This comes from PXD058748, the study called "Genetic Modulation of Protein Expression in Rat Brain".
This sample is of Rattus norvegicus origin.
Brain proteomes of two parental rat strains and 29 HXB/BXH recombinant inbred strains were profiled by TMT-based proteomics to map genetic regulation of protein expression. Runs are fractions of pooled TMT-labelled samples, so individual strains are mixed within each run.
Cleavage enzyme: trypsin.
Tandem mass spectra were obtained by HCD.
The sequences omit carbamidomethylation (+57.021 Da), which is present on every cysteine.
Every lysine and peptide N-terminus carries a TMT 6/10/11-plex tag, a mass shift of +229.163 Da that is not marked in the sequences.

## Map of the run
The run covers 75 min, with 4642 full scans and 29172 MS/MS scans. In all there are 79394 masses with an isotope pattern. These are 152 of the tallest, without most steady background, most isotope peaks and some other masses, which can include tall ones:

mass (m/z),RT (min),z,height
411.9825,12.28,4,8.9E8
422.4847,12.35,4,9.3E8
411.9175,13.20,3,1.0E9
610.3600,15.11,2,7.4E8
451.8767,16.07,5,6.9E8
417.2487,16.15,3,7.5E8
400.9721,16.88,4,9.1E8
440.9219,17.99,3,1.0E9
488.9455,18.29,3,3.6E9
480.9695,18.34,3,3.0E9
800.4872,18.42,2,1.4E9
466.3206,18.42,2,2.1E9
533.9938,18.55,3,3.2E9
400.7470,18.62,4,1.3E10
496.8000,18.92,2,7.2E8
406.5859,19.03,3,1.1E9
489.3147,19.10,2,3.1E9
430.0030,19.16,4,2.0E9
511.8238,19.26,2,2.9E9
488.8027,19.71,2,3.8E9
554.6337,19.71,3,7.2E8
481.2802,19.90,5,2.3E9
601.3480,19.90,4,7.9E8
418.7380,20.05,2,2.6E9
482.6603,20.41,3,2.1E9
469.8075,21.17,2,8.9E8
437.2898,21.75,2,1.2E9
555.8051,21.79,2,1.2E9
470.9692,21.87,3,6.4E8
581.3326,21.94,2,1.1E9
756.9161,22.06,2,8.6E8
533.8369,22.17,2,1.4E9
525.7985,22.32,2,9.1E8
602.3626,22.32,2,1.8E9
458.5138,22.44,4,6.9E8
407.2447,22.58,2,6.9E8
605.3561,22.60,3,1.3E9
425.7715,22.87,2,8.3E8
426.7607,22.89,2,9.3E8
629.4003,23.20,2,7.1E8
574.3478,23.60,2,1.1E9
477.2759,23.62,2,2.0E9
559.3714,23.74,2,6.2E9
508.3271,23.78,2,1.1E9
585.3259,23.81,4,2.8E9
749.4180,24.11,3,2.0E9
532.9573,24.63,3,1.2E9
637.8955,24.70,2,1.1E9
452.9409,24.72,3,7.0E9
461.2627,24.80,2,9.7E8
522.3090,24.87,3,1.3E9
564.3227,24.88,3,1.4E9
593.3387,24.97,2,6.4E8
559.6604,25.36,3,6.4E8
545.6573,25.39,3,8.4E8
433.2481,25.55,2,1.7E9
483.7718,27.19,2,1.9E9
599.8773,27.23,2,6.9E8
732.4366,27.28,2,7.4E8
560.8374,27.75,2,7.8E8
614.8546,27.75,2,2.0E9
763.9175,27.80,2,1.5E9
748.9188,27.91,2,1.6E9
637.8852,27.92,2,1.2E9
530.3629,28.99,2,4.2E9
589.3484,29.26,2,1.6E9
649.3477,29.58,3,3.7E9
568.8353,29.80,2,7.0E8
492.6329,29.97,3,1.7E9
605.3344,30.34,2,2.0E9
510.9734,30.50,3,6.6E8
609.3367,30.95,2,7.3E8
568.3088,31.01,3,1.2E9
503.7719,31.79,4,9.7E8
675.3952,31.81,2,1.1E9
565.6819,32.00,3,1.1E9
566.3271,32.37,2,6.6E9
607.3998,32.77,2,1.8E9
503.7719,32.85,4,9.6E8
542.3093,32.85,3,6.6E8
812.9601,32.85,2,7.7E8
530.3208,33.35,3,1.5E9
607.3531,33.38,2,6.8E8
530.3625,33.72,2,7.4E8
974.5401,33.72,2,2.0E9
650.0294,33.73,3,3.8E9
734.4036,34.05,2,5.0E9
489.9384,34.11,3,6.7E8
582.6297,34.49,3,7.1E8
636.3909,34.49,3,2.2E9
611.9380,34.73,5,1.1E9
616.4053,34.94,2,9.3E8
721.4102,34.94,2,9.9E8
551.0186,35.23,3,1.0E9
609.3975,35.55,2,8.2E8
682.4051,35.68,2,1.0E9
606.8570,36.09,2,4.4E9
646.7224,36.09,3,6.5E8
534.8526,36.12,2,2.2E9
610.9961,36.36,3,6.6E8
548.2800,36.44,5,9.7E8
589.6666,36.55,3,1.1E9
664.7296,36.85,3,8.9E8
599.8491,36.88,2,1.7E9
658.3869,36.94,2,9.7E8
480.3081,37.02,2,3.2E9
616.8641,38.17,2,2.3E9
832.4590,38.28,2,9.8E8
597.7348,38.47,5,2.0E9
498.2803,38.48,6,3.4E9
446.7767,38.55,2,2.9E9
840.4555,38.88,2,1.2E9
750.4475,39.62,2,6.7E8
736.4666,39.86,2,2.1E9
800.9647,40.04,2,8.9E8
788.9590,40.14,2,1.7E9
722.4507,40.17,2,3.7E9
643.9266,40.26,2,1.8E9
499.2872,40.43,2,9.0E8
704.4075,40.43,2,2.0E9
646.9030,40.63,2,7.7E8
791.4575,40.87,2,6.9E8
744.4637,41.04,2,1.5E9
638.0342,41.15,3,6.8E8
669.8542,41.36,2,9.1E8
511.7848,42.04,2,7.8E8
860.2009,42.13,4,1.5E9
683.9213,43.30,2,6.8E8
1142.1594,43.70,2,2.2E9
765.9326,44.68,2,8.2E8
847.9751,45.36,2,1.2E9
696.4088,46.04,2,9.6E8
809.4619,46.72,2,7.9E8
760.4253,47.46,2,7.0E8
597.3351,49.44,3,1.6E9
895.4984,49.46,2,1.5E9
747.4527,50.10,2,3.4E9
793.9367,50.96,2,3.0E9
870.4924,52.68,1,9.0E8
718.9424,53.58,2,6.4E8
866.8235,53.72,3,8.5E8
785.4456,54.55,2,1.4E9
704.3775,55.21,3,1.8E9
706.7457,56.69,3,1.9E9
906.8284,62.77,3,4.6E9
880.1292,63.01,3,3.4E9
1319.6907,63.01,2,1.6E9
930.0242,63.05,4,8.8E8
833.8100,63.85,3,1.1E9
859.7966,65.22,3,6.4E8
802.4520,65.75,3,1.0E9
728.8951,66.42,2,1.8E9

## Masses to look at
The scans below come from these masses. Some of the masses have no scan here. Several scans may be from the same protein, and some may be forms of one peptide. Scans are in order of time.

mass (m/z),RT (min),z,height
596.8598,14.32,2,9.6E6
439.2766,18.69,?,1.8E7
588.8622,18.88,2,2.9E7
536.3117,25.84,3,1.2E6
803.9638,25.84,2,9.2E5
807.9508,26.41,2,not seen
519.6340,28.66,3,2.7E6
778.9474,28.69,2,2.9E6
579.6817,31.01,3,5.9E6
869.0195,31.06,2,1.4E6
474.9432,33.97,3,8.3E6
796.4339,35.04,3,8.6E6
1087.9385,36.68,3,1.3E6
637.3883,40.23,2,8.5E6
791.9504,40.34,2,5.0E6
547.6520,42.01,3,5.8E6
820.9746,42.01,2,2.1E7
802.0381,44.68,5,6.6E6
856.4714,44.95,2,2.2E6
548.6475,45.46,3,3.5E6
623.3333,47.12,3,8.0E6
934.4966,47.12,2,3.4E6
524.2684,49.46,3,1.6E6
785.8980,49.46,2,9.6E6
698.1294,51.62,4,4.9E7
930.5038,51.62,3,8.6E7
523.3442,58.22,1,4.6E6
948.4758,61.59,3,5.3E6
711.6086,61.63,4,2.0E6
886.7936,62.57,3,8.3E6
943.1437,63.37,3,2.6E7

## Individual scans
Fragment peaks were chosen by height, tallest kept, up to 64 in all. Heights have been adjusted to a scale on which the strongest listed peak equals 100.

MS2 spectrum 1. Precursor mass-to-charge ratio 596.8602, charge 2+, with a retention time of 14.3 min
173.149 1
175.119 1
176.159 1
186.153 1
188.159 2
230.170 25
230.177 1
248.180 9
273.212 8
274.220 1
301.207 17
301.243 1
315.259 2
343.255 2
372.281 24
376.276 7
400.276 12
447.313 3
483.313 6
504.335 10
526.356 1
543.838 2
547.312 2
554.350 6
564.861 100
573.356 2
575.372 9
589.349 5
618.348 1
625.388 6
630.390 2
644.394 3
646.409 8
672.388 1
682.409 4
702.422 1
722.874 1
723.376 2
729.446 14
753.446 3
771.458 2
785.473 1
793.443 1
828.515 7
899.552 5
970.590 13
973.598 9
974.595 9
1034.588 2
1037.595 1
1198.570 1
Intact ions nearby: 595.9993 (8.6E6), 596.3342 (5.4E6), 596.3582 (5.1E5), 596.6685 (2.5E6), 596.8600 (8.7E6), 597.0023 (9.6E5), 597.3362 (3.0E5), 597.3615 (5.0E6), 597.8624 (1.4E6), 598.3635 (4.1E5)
Peak annotations: {"376.276": "y1", "447.313": "y2", "504.335": "y3", "575.372": "y4", "646.409": "y5", "793.443": "y6", "301.207": "b1", "400.276": "b2", "547.312": "b3", "618.348": "b4", "729.446": "y6-CH4SO", "828.515": "y7-CH4SO", "483.313": "b3-CH4SO", "554.350": "b4-CH4SO", "625.388": "b5-CH4SO", "682.409": "b6-CH4SO", "753.446": "b7-CH4SO", "273.212": "a1", "372.281": "a2", "564.861": "p-CH4SO²⁺", "230.170": "cleaved tag"}
Potential peptides:
* AVM(ox)AAGAK (0.99)

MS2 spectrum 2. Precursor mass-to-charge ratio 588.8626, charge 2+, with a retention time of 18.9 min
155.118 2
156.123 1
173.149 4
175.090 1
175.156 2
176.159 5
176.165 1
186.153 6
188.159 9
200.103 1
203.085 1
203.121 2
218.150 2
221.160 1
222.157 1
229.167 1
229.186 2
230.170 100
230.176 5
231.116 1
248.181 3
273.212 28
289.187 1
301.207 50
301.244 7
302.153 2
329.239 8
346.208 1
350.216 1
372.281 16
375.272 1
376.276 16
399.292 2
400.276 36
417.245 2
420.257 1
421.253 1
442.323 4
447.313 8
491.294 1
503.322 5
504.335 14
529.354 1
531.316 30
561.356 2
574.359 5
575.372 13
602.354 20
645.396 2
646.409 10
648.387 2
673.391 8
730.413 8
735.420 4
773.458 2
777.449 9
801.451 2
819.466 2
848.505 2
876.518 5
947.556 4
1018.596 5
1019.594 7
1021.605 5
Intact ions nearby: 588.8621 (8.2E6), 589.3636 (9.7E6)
Compared with scan 1, the neutral mass is about 16.00 Da lighter. Shared peaks include scan 1's b1, b2, y1, y2, y3, y4 and y5. Moved by the same mass: scan 1's b3 to 531.316, b4 to 602.354, y6 to 777.449.
Peak annotations: {"376.276": "y1", "447.313": "y2", "504.335": "y3", "575.372": "y4", "646.409": "y5", "777.449": "y6", "876.518": "y7", "301.207": "b1", "400.276": "b2", "531.316": "b3", "602.354": "b4", "673.391": "b5", "730.413": "b6", "801.451": "b7", "273.212": "a1", "372.281": "a2", "503.322": "a3", "574.359": "a4", "645.396": "a5", "773.458": "a7", "175.090": "MA-CO internal", "200.103": "AAG internal", "203.085": "MA internal", "203.121": "VM-CO internal", "231.116": "VM internal", "302.153": "VMA internal", "230.170": "cleaved tag"}
Potential peptides:
* AVMAAGAK (0.99)

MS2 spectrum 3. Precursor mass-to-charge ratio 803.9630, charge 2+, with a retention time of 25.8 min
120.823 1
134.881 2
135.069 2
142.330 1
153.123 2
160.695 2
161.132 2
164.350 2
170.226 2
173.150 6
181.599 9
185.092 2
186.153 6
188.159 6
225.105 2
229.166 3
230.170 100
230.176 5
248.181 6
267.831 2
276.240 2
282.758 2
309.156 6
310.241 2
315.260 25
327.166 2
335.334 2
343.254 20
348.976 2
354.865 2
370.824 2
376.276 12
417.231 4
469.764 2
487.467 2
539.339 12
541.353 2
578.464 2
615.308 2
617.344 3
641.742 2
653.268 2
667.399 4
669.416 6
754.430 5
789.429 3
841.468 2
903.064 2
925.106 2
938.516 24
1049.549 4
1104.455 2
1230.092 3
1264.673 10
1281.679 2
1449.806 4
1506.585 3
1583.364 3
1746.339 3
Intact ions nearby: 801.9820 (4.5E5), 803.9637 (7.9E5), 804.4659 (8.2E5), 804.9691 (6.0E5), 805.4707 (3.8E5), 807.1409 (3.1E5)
Peak annotations: {"376.276": "y1", "539.339": "y2", "667.399": "y3", "754.430": "y4", "841.468": "y5", "938.516": "y6", "469.764": "y6²⁺", "1264.673": "y9", "343.254": "b1", "541.353": "b3", "669.416": "b4", "1049.549": "y7-NH3", "315.260": "a1", "309.156": "PTQ-H2O internal", "327.166": "PTQ internal", "230.170": "cleaved tag"}
Potential peptides:
* IPTQPSSQYK (0.99)

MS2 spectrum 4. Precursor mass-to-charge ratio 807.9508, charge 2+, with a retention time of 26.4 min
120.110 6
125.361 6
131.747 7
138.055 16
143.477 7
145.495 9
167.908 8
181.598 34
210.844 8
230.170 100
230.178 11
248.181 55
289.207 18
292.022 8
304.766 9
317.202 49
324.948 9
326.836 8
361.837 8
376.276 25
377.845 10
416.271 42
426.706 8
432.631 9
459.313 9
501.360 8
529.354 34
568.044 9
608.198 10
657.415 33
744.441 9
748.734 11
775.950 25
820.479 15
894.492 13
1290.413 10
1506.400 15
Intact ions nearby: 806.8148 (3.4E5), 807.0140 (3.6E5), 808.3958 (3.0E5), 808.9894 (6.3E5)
Peak annotations: {"376.276": "y1", "317.202": "b1", "416.271": "b2", "529.354": "b3", "657.415": "b4", "820.479": "b5", "459.313": "y2-CH4SO", "894.492": "y6-CH4SO", "289.207": "a1", "501.360": "a3", "775.950": "p-CH4SO²⁺", "230.170": "cleaved tag"}
Potential peptides:
* SVLQYNSAM(ox)K (0.85)

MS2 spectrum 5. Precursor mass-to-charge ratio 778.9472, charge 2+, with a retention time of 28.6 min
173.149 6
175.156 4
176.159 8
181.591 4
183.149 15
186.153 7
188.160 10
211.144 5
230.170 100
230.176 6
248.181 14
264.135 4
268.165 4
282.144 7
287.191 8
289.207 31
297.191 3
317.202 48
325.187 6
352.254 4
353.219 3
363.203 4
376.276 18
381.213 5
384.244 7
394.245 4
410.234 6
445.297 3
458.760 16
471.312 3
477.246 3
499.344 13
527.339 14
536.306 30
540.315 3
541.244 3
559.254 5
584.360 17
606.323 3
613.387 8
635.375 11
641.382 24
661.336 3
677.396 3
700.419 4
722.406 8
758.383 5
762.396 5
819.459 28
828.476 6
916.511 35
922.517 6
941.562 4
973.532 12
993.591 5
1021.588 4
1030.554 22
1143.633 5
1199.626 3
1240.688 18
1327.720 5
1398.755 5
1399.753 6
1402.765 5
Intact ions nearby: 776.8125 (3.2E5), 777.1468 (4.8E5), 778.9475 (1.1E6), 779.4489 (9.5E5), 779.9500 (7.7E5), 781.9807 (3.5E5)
Peak annotations: {"376.276": "y1", "536.306": "y2", "635.375": "y3", "722.406": "y4", "819.459": "y5", "410.234": "y5²⁺", "916.511": "y6", "458.760": "y6²⁺", "973.532": "y7", "1030.554": "y8", "1143.633": "y9", "1240.688": "y10", "317.202": "b1", "527.339": "b3", "584.360": "b4", "641.382": "b5", "922.517": "b8", "1021.588": "b9", "289.207": "a1", "499.344": "a3", "613.387": "a5", "993.591": "a9", "183.149": "PL-CO internal", "211.144": "PL internal", "264.135": "PPS-H2O internal", "268.165": "PLG internal", "282.144": "PPS internal", "325.187": "PLGG internal", "381.213": "PPSV internal", "541.244": "PPSVC internal", "230.170": "cleaved tag"}
Potential peptides:
* SPLGGPPSVCK (0.99)

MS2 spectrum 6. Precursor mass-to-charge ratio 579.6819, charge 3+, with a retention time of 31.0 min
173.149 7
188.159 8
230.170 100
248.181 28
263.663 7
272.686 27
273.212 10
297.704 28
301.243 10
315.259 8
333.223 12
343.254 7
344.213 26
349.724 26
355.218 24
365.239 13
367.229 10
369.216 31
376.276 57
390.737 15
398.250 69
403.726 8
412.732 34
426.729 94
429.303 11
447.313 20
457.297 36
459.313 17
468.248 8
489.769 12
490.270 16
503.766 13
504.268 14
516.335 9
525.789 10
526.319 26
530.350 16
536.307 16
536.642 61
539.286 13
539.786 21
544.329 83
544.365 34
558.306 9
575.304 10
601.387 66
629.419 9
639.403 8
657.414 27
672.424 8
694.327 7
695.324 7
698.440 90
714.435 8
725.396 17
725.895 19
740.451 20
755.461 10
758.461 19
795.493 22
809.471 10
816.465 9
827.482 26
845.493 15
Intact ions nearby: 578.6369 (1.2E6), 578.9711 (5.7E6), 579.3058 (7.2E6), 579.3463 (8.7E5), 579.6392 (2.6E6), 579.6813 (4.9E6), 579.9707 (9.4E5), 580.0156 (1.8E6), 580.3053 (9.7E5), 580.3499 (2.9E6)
Peak annotations: {"376.276": "y1", "447.313": "y2", "544.365": "y3", "272.686": "y3²⁺", "601.387": "y4", "698.440": "y5", "349.724": "y5²⁺", "795.493": "y6", "398.250": "y6²⁺", "344.213": "b1", "457.297": "b2", "544.329": "b3", "657.414": "b4", "758.461": "b5", "845.493": "b6", "526.319": "b3-H2O", "639.403": "b4-H2O", "740.451": "b5-H2O", "827.482": "b6-H2O", "429.303": "a2", "516.335": "a3", "629.419": "a4", "230.170": "cleaved tag"}
Potential peptides:
* NLSITSPPPGPAK (0.99)

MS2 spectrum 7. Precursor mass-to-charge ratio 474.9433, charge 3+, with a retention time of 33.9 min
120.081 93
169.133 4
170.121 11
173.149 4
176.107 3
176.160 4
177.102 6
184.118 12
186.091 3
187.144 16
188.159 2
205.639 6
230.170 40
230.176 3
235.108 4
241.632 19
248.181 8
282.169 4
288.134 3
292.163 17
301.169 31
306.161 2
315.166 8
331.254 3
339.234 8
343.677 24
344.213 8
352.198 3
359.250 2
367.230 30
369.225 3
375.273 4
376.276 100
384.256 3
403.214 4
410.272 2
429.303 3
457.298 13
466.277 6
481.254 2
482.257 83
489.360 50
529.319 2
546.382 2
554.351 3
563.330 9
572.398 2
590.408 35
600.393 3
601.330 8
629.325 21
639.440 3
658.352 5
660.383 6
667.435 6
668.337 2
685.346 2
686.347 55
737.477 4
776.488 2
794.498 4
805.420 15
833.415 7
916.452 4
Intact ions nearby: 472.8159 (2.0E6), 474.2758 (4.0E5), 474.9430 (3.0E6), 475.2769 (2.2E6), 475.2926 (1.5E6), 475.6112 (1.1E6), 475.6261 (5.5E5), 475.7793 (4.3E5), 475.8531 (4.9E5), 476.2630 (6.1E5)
Peak annotations: {"376.276": "y1", "489.360": "y2", "590.408": "y3", "737.477": "y4", "794.498": "y5", "367.230": "b1", "184.118": "b1²⁺", "482.257": "b2", "241.632": "b2²⁺", "629.325": "b3", "315.166": "b3²⁺", "686.347": "b4", "343.677": "b4²⁺", "833.415": "b5", "359.250": "y1-NH3", "572.398": "y3-H2O", "776.488": "y5-H2O", "306.161": "b3-H2O²⁺", "668.337": "b4-H2O", "916.452": "b6-H2O", "339.234": "a1", "601.330": "a3", "658.352": "a4", "805.420": "a5", "120.081": "imm(F)", "230.170": "cleaved tag"}
Potential peptides:
* HDFGFTIK (0.99)
Likely interfering peptide: NLPLPPPPPPR (3+), giving y3 369.225, b2 457.298, y4 466.277, b3 554.351, y5 563.330, y6 660.383, b4 667.435

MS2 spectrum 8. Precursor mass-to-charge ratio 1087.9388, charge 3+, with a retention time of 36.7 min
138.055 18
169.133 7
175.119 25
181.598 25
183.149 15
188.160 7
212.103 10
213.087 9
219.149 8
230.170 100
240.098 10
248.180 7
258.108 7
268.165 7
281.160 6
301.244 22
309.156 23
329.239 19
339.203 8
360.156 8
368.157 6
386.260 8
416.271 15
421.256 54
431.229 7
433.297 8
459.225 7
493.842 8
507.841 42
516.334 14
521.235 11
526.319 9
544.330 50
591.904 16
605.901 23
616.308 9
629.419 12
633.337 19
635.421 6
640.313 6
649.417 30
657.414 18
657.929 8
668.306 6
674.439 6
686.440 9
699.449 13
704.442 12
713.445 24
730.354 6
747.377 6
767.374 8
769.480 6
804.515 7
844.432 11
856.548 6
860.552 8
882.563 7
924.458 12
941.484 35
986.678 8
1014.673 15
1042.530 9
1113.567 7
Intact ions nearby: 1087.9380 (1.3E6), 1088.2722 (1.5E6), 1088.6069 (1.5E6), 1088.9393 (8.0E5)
Peak annotations: {"175.119": "y1", "421.256": "y3", "633.337": "y5", "747.377": "y6", "844.432": "y7", "941.484": "y8", "1042.530": "y9", "1113.567": "y10", "329.239": "b1", "416.271": "b2", "544.330": "b3", "657.414": "b4", "1014.673": "b5", "507.841": "b5²⁺", "605.901": "b7²⁺", "649.417": "b8²⁺", "713.445": "b9²⁺", "616.308": "y5-NH3", "730.354": "y6-NH3", "924.458": "y8-NH3", "526.319": "b3-H2O", "704.442": "b9-H2O²⁺", "301.244": "a1", "516.334": "a3", "629.419": "a4", "986.678": "a5", "212.103": "PN internal", "213.087": "PD internal", "240.098": "EQ-H2O internal", "258.108": "EQ internal", "268.165": "PIG internal", "309.156": "PPN internal", "339.203": "QPI internal", "360.156": "PDF internal", "459.225": "PDFV internal", "521.235": "PPNPD internal", "668.306": "PPNPDF internal", "686.440": "SQIK internal", "230.170": "cleaved tag"}
Potential peptides:
* VSQIKPVSQPIGAEQQATPPNPDFVR (0.99)

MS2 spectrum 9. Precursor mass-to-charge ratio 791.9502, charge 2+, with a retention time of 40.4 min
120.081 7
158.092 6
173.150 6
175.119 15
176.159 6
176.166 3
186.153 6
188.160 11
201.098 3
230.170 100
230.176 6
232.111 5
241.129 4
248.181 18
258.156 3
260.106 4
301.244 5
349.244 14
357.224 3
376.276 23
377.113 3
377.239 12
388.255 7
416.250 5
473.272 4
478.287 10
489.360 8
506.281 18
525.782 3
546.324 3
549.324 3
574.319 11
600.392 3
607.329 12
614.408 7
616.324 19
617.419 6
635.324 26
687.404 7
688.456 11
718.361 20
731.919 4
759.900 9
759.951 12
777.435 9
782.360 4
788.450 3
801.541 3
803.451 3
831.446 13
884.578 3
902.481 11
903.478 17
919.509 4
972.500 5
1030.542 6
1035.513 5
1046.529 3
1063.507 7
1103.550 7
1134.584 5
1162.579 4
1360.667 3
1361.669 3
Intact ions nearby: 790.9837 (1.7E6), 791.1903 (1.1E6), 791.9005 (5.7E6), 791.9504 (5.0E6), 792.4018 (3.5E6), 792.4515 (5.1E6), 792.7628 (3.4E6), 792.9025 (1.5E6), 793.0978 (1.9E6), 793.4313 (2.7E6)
Peak annotations: {"376.276": "y1", "489.360": "y2", "617.419": "y3", "688.456": "y4", "801.541": "y5", "377.239": "b1", "506.281": "b2", "635.324": "b3", "782.360": "b4", "600.392": "y3-NH3", "884.578": "y6-CH4SO", "718.361": "b4-CH4SO", "831.446": "b5-CH4SO", "902.481": "b6-CH4SO", "1030.542": "b7-CH4SO", "349.244": "a1", "478.287": "a2", "607.329": "a3", "759.951": "p-CH4SO²⁺", "120.081": "imm(F)", "230.170": "cleaved tag"}
Potential peptides:
* FEEM(ox)IAQIK (0.99)

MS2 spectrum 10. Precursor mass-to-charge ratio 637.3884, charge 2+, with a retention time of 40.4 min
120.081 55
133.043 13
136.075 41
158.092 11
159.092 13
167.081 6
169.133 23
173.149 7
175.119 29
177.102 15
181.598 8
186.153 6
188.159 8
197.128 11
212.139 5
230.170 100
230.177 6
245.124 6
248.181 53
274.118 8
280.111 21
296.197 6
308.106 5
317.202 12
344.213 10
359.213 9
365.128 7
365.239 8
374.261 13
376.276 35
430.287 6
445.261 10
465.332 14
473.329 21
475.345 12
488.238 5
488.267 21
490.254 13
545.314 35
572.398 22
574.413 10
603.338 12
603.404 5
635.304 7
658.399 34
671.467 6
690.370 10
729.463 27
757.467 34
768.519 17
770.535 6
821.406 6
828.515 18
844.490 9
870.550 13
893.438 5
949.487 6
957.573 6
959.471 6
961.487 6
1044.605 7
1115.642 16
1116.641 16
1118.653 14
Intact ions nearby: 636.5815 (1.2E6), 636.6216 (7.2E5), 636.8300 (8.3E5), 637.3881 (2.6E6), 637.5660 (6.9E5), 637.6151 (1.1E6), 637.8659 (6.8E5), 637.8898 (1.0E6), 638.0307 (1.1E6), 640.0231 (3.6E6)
Peak annotations: {"175.119": "y1", "729.463": "y7", "365.239": "y7²⁺", "844.490": "y8", "957.573": "y9", "317.202": "b1", "430.287": "b2", "545.314": "b3", "658.399": "b4", "757.467": "b5", "870.550": "b6", "158.092": "y1-NH3", "245.124": "y2-NH3", "230.170": "cleaved tag"}
Potential peptides:
* SIDLVLAASR (0.99)

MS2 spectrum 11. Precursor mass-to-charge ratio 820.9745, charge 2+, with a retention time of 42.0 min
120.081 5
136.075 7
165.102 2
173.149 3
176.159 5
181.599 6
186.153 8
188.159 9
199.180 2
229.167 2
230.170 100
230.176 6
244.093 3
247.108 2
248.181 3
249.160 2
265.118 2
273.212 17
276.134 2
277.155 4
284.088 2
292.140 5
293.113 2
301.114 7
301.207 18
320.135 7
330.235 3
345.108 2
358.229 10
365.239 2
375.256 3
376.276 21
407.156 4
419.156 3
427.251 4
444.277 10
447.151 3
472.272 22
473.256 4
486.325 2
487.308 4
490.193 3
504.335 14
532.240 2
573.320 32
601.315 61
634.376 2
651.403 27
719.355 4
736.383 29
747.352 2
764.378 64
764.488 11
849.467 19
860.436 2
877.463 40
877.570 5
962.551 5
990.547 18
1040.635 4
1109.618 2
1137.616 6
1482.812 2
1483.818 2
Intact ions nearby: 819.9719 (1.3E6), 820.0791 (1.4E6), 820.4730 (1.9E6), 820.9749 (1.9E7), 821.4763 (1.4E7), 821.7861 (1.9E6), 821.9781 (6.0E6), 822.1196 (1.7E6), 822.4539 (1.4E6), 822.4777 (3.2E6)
Peak annotations: {"376.276": "y1", "504.335": "y2", "651.403": "y3", "764.488": "y4", "877.570": "y5", "1040.635": "y6", "301.207": "b1", "358.229": "b2", "472.272": "b3", "601.315": "b4", "764.378": "b5", "877.463": "b6", "990.547": "b7", "1137.616": "b8", "486.325": "y2-H2O", "487.308": "y2-NH3", "634.376": "y3-NH3", "747.352": "b5-NH3", "860.436": "b6-NH3", "273.212": "a1", "330.235": "a2", "444.277": "a3", "573.320": "a4", "736.383": "a5", "849.467": "a6", "962.551": "a7", "1109.618": "a8", "244.093": "NE internal", "249.160": "YL-CO internal", "265.118": "EY-CO internal", "276.134": "FQ internal", "277.155": "YL internal", "293.113": "EY internal", "301.114": "GNE internal", "407.156": "NEY internal", "120.081": "imm(F)", "136.075": "imm(Y)", "230.170": "cleaved tag"}
Potential peptides:
* AGNEYLIFQK (0.99)

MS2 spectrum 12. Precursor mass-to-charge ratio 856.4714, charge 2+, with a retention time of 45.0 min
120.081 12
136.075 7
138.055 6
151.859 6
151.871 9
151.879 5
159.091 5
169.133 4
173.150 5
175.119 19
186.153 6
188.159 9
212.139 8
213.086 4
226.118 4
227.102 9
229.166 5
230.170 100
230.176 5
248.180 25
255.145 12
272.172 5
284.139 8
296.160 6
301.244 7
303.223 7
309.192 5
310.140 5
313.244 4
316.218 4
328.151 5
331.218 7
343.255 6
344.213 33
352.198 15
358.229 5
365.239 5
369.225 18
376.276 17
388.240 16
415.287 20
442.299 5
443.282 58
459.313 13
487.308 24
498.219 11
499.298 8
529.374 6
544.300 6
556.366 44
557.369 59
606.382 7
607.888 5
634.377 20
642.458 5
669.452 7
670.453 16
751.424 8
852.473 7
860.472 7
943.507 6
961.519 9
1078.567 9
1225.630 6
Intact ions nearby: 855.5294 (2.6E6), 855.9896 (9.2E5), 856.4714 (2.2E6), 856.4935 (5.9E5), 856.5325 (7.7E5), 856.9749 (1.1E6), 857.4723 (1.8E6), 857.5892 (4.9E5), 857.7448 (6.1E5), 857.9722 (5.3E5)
Peak annotations: {"175.119": "y1", "272.172": "y2", "369.225": "y3", "751.424": "y6", "852.473": "y7", "1078.567": "y9", "1225.630": "y10", "331.218": "b1", "388.240": "b2", "487.308": "b3", "634.377": "b4", "860.472": "b6", "961.519": "b7", "255.145": "y2-NH3", "352.198": "y3-NH3", "943.507": "b7-H2O", "303.223": "a1", "459.313": "a3", "606.382": "a4", "310.140": "PET-H2O internal", "328.151": "PET internal", "120.081": "imm(F)", "159.091": "imm(W)", "230.170": "cleaved tag"}
Potential peptides:
* TGVFPETPWVPPR (0.99)

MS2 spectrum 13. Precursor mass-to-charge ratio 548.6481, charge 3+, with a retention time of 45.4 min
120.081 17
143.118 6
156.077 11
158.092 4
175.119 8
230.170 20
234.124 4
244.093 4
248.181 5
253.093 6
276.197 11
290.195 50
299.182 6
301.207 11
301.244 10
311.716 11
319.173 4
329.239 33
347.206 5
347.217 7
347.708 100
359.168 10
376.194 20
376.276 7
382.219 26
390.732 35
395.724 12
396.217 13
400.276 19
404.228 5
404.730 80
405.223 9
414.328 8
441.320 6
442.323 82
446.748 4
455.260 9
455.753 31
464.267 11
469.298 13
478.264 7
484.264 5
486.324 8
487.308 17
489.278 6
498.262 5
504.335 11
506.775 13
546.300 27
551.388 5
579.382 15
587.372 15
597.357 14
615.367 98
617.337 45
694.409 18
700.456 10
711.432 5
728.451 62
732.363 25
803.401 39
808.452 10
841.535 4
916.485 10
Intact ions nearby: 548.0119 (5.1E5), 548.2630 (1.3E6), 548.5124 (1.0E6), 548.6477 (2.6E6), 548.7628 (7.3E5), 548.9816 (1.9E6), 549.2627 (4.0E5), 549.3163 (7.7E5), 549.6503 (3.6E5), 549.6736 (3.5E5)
Peak annotations: {"175.119": "y1", "319.173": "y3", "376.194": "y4", "489.278": "y5", "546.300": "y6", "617.337": "y7", "732.363": "y8", "803.401": "y9", "916.485": "y10", "301.207": "b1", "400.276": "b2", "487.308": "b3", "615.367": "b4", "728.451": "b5", "841.535": "b6", "158.092": "y1-NH3", "359.168": "y4-NH3", "506.775": "y11-NH3²⁺", "469.298": "b3-H2O", "597.357": "b4-H2O", "587.372": "a4", "700.456": "a5", "244.093": "DAG internal", "230.170": "cleaved tag"}
Potential peptides:
* AVSQLIADAGIGGSR (0.99)

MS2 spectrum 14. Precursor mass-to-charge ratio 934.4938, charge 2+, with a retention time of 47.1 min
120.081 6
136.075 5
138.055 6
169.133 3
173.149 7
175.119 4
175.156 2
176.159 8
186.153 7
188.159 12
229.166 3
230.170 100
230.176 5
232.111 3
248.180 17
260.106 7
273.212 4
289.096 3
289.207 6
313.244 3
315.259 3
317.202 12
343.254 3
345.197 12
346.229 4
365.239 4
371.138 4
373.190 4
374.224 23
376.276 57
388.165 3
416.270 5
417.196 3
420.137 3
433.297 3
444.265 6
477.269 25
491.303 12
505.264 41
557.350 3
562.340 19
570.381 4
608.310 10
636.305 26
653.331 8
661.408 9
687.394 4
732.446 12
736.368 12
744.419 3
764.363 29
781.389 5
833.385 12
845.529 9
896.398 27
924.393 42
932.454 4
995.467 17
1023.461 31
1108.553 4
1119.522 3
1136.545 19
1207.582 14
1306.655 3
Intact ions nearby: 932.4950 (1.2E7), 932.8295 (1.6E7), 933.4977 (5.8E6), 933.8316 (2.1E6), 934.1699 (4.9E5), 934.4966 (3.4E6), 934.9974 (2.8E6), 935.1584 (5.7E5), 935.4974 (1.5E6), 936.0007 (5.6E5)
Peak annotations: {"376.276": "y1", "491.303": "y2", "562.340": "y3", "661.408": "y4", "732.446": "y5", "845.529": "y6", "317.202": "b1", "374.224": "b2", "505.264": "b3", "636.305": "b4", "764.363": "b5", "924.393": "b6", "1023.461": "b7", "1136.545": "b8", "1207.582": "b9", "1306.655": "b10", "1119.522": "b8-NH3", "289.207": "a1", "346.229": "a2", "477.269": "a3", "608.310": "a4", "736.368": "a5", "896.398": "a6", "995.467": "a7", "1108.553": "a8", "232.111": "MQ-CO internal", "260.106": "MQ internal", "289.096": "QC internal", "373.190": "CVI internal", "388.165": "QCV internal", "420.137": "MQC internal", "230.170": "cleaved tag"}
Potential peptides:
* SGMMQCVIAVADK (0.99)

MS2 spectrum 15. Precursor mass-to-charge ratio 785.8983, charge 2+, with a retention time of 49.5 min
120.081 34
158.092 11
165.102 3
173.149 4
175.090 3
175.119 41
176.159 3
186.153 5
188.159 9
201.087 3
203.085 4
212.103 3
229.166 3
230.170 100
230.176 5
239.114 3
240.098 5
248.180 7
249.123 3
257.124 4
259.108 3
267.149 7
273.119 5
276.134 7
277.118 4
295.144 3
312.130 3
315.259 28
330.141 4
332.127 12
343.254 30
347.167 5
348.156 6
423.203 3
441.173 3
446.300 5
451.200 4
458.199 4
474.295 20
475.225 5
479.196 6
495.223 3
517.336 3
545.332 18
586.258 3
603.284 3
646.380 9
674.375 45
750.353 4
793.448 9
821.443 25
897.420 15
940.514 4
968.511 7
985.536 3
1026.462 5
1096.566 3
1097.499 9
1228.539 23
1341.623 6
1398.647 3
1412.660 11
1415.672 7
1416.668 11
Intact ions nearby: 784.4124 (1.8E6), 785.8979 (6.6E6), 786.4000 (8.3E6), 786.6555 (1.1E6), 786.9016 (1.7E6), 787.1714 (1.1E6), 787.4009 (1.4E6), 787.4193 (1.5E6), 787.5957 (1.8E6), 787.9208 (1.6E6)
Peak annotations: {"175.119": "y1", "347.167": "y3", "475.225": "y4", "603.284": "y5", "750.353": "y6", "897.420": "y7", "1026.462": "y8", "1097.499": "y9", "1228.539": "y10", "343.254": "b1", "474.295": "b2", "545.332": "b3", "674.375": "b4", "821.443": "b5", "968.511": "b6", "1096.566": "b7", "158.092": "y1-NH3", "273.119": "y2-NH3", "330.141": "y3-NH3", "458.199": "y4-NH3", "586.258": "y5-NH3", "315.259": "a1", "446.300": "a2", "517.336": "a3", "646.380": "a4", "793.448": "a5", "940.514": "a6", "175.090": "MA-CO internal", "201.087": "AE internal", "203.085": "MA internal", "249.123": "EF-CO internal", "257.124": "QQ internal", "259.108": "EF-H2O internal", "267.149": "FF-CO internal", "276.134": "FQ internal", "277.118": "EF internal", "295.144": "FF internal", "332.127": "MAE internal", "348.156": "AEF internal", "423.203": "FFQ internal", "479.196": "MAEF internal", "495.223": "AEFF internal", "120.081": "imm(F)", "230.170": "cleaved tag"}
Potential peptides:
* IMAEFFQQGDR (0.99)

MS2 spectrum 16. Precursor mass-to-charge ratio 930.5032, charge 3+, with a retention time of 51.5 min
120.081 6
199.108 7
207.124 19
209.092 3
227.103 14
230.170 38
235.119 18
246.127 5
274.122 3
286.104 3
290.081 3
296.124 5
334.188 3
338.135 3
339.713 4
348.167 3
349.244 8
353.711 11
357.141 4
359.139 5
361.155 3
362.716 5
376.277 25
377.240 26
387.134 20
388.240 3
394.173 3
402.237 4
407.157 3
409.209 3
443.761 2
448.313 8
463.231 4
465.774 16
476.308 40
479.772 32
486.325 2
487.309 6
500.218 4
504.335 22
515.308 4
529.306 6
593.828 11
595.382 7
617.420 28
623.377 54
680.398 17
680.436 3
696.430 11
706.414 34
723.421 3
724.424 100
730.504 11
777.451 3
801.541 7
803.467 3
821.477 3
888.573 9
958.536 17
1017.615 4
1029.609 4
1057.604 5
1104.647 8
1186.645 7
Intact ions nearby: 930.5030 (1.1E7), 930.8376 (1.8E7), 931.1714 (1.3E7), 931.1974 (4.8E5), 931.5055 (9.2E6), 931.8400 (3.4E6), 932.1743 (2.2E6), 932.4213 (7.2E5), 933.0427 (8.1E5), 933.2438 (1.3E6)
Peak annotations: {"376.277": "y1", "504.335": "y2", "617.420": "y3", "730.504": "y4", "801.541": "y5", "888.573": "y6", "1017.615": "y7", "1104.647": "y8", "377.240": "b1", "476.308": "b2", "623.377": "b3", "724.424": "b4", "821.477": "b5", "958.536": "b6", "479.772": "b6²⁺", "1057.604": "b7", "529.306": "b7²⁺", "1186.645": "b8", "593.828": "b8²⁺", "486.325": "y2-H2O", "487.309": "y2-NH3", "706.414": "b4-H2O", "803.467": "b5-H2O", "349.244": "a1", "448.313": "a2", "595.382": "a3", "696.430": "a4", "1029.609": "a7", "199.108": "TP internal", "207.124": "PH-CO internal", "209.092": "EP-H2O internal", "227.103": "EP internal", "235.119": "PH internal", "246.127": "CL-CO internal", "274.122": "CL internal", "290.081": "EC internal", "334.188": "PHV internal", "361.155": "CLS internal", "387.134": "PEC internal", "463.231": "PHVE internal", "500.218": "PECL internal", "120.081": "imm(F)", "230.170": "cleaved tag"}
Potential peptides:
* FVFTPHVEPECLSESAILQK (0.99)

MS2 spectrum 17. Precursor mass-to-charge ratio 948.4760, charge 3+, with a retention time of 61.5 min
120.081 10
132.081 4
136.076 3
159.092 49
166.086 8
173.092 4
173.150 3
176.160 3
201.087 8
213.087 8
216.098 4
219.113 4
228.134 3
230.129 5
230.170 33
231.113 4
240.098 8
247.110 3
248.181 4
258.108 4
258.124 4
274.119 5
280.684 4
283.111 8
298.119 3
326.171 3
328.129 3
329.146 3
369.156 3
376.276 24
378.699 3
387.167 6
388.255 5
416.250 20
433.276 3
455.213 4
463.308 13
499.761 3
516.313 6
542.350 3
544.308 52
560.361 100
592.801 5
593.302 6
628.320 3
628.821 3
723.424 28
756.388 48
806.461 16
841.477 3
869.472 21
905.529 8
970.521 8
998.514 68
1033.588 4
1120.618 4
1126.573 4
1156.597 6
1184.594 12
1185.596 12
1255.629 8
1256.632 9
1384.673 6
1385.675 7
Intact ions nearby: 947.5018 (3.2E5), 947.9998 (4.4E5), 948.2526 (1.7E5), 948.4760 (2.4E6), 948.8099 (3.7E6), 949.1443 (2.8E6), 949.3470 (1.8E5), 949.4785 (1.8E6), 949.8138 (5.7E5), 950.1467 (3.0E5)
Peak annotations: {"376.276": "y1", "463.308": "y2", "560.361": "y3", "280.684": "y3²⁺", "723.424": "y4", "416.250": "b1", "544.308": "b2", "756.388": "b4", "869.472": "b5", "998.514": "b6", "1184.594": "b7", "1255.629": "b8", "1384.673": "b9", "542.350": "y3-H2O", "806.461": "y5-CH4SO", "905.529": "y6-CH4SO", "1033.588": "y8-CH4SO", "1120.618": "y9-CH4SO", "388.255": "a1", "516.313": "a2", "841.477": "a5", "970.521": "a6", "1156.597": "a7", "173.092": "AE-CO internal", "201.087": "AE internal", "213.087": "PD internal", "216.098": "SGA internal", "228.134": "GAV internal", "230.129": "WA-CO internal", "240.098": "EQ-H2O internal", "247.110": "VM(ox) internal", "258.108": "EQ internal", "258.124": "WA internal", "326.171": "PDI internal", "329.146": "AEQ internal", "369.156": "EWA-H2O internal", "387.167": "EWA internal", "455.213": "PDIE internal", "120.081": "imm(F)", "136.076": "imm(Y)", "159.092": "imm(W)", "230.170": "cleaved tag", "1185.596": "b7 M+1", "1256.632": "b8 M+1", "1385.675": "b9 M+1"}
Potential peptides:
* WQPDIEWAEQFSGAVM(ox)YPSK (0.99)

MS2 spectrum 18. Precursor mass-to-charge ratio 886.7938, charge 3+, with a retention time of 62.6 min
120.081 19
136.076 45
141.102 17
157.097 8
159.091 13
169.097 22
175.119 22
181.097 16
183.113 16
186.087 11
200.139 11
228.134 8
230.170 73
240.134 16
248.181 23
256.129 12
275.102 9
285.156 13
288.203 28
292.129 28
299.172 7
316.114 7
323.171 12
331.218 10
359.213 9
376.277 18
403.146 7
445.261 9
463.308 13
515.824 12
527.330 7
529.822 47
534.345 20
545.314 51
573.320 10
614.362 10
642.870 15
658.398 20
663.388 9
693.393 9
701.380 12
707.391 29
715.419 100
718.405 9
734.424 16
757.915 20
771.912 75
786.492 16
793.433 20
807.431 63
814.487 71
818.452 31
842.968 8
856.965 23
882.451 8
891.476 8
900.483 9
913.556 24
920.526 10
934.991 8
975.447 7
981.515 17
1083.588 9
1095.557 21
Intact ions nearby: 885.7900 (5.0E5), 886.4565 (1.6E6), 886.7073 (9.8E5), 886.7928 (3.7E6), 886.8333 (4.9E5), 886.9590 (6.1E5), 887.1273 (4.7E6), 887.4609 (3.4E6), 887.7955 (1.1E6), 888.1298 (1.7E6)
Peak annotations: {"175.119": "y1", "288.203": "y2", "882.451": "y8", "331.218": "b1", "545.314": "b3", "658.398": "b4", "715.419": "b5", "814.487": "b6", "913.556": "b7", "527.330": "y5-CH4SO", "614.362": "y6-CH4SO", "818.452": "y8-CH4SO", "981.515": "y9-CH4SO", "1095.557": "y10-CH4SO", "786.492": "a6", "292.129": "GFS internal", "299.172": "ALN internal", "316.114": "AED internal", "403.146": "SAED internal", "120.081": "imm(F)", "136.076": "imm(Y)", "230.170": "cleaved tag"}
Potential peptides:
* TVDIGVVSAEDALNYGFSGVM(ox)LR (0.90)

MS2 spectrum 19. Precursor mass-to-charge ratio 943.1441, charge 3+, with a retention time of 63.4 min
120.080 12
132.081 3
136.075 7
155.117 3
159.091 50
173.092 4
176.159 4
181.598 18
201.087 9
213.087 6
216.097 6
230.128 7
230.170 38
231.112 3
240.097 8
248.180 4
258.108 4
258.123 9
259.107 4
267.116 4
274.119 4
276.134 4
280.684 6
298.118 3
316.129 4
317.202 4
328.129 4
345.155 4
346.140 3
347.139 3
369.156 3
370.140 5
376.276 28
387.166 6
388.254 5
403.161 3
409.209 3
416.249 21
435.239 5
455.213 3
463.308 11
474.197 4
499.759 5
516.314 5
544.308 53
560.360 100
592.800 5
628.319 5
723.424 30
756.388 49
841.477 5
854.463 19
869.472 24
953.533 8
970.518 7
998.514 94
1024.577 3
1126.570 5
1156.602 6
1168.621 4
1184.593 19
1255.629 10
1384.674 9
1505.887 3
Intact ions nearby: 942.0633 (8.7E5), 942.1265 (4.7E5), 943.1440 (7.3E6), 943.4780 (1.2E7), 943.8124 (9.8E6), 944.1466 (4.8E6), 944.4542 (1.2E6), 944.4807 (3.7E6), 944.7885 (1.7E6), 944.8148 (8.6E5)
Against scan 17, the neutral mass is about 16.00 Da lighter. Shared peaks include that scan's b7, b8, b9, y1, y2, y3, y3²⁺ and y4.
Peak annotations: {"376.276": "y1", "463.308": "y2", "560.360": "y3", "280.684": "y3²⁺", "723.424": "y4", "854.463": "y5", "953.533": "y6", "1024.577": "y7", "1168.621": "y9", "416.249": "b1", "544.308": "b2", "756.388": "b4", "869.472": "b5", "998.514": "b6", "1184.593": "b7", "1255.629": "b8", "1384.674": "b9", "388.254": "a1", "516.314": "a2", "841.477": "a5", "970.518": "a6", "1156.602": "a7", "173.092": "AE-CO internal", "201.087": "AE internal", "213.087": "PD internal", "216.097": "SGA internal", "230.128": "WA-CO internal", "240.097": "EQ-H2O internal", "258.108": "EQ internal", "258.123": "WA internal", "276.134": "QF internal", "298.118": "EW-H2O internal", "316.129": "EW internal", "369.156": "EWA-H2O internal", "387.166": "EWA internal", "455.213": "PDIE internal", "120.080": "imm(F)", "136.075": "imm(Y)", "159.091": "imm(W)", "230.170": "cleaved tag"}
Potential peptides:
* WQPDIEWAEQFSGAVMYPSK (0.99)

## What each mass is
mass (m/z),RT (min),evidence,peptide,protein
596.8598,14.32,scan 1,AVM(ox)AAGAK,Sardh
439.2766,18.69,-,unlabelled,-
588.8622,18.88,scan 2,AVMAAGAK,Sardh
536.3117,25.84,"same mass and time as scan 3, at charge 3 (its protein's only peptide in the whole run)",IPTQPSSQYK,Gorasp1 (rests on one peptide)
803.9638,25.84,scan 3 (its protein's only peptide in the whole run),IPTQPSSQYK,Gorasp1 (rests on one peptide)
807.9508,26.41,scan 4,SVLQYNSAM(ox)K,Pi4ka
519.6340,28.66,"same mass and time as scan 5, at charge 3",SPLGGPPSVCK,Pde4a
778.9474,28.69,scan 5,SPLGGPPSVCK,Pde4a
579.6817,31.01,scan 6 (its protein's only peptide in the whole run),NLSITSPPPGPAK,Ahi1 (rests on one peptide)
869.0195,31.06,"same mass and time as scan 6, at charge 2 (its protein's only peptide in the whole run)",NLSITSPPPGPAK,Ahi1 (rests on one peptide)
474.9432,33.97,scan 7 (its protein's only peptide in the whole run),HDFGFTIK,Lmo7 (rests on one peptide)
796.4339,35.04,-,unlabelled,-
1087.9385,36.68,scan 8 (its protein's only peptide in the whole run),VSQIKPVSQPIGAEQQATPPNPDFVR,Wnk3 (rests on one peptide)
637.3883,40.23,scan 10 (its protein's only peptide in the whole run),SIDLVLAASR,Nbas (rests on one peptide)
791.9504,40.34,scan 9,FEEM(ox)IAQIK,Cct5
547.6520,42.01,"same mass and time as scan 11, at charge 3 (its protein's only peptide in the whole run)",AGNEYLIFQK,Pdpk1 (rests on one peptide)
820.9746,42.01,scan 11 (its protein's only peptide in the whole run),AGNEYLIFQK,Pdpk1 (rests on one peptide)
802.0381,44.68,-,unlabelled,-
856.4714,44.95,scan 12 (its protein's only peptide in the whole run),TGVFPETPWVPPR,Agpat4 (rests on one peptide)
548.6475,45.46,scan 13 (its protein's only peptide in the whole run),AVSQLIADAGIGGSR,Dock10 (rests on one peptide)
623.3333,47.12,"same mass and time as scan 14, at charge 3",SGMMQCVIAVADK,Pi4ka
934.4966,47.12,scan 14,SGMMQCVIAVADK,Pi4ka
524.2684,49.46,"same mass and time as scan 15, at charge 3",IMAEFFQQGDR,Pde4a (or a close relative)
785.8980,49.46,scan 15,IMAEFFQQGDR,Pde4a (or a close relative)
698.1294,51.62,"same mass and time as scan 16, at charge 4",FVFTPHVEPECLSESAILQK,Fasn
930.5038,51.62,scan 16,FVFTPHVEPECLSESAILQK,Fasn
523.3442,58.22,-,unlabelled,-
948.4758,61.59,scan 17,WQPDIEWAEQFSGAVM(ox)YPSK,Ndufs2
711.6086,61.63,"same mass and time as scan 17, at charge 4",WQPDIEWAEQFSGAVM(ox)YPSK,Ndufs2
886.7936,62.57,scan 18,TVDIGVVSAEDALNYGFSGVM(ox)LR,Ndufs2
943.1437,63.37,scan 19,WQPDIEWAEQFSGAVMYPSK,Ndufs2

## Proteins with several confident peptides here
- Scans 4 and 14: 2 peptides of Phosphatidylinositol 4-kinase alpha (Pi4ka, O08662). These scans cover residues 837-846 and 924-936 of its 2096 residues.
- Scans 5 and 15: 2 peptides of 3',5'-cyclic-AMP phosphodiesterase 4A (Pde4a, P54748). These scans cover residues 204-214 and 595-605 of its 844 residues. 1 of the peptides could also come from a close relative.
- Scans 17, 18 and 19: 2 peptides of NADH dehydrogenase [ubiquinone] iron-sulfur protein 2, mitochondrial (Ndufs2, Q641Y2). These scans cover residues 37-56 and 272-294 of its 463 residues.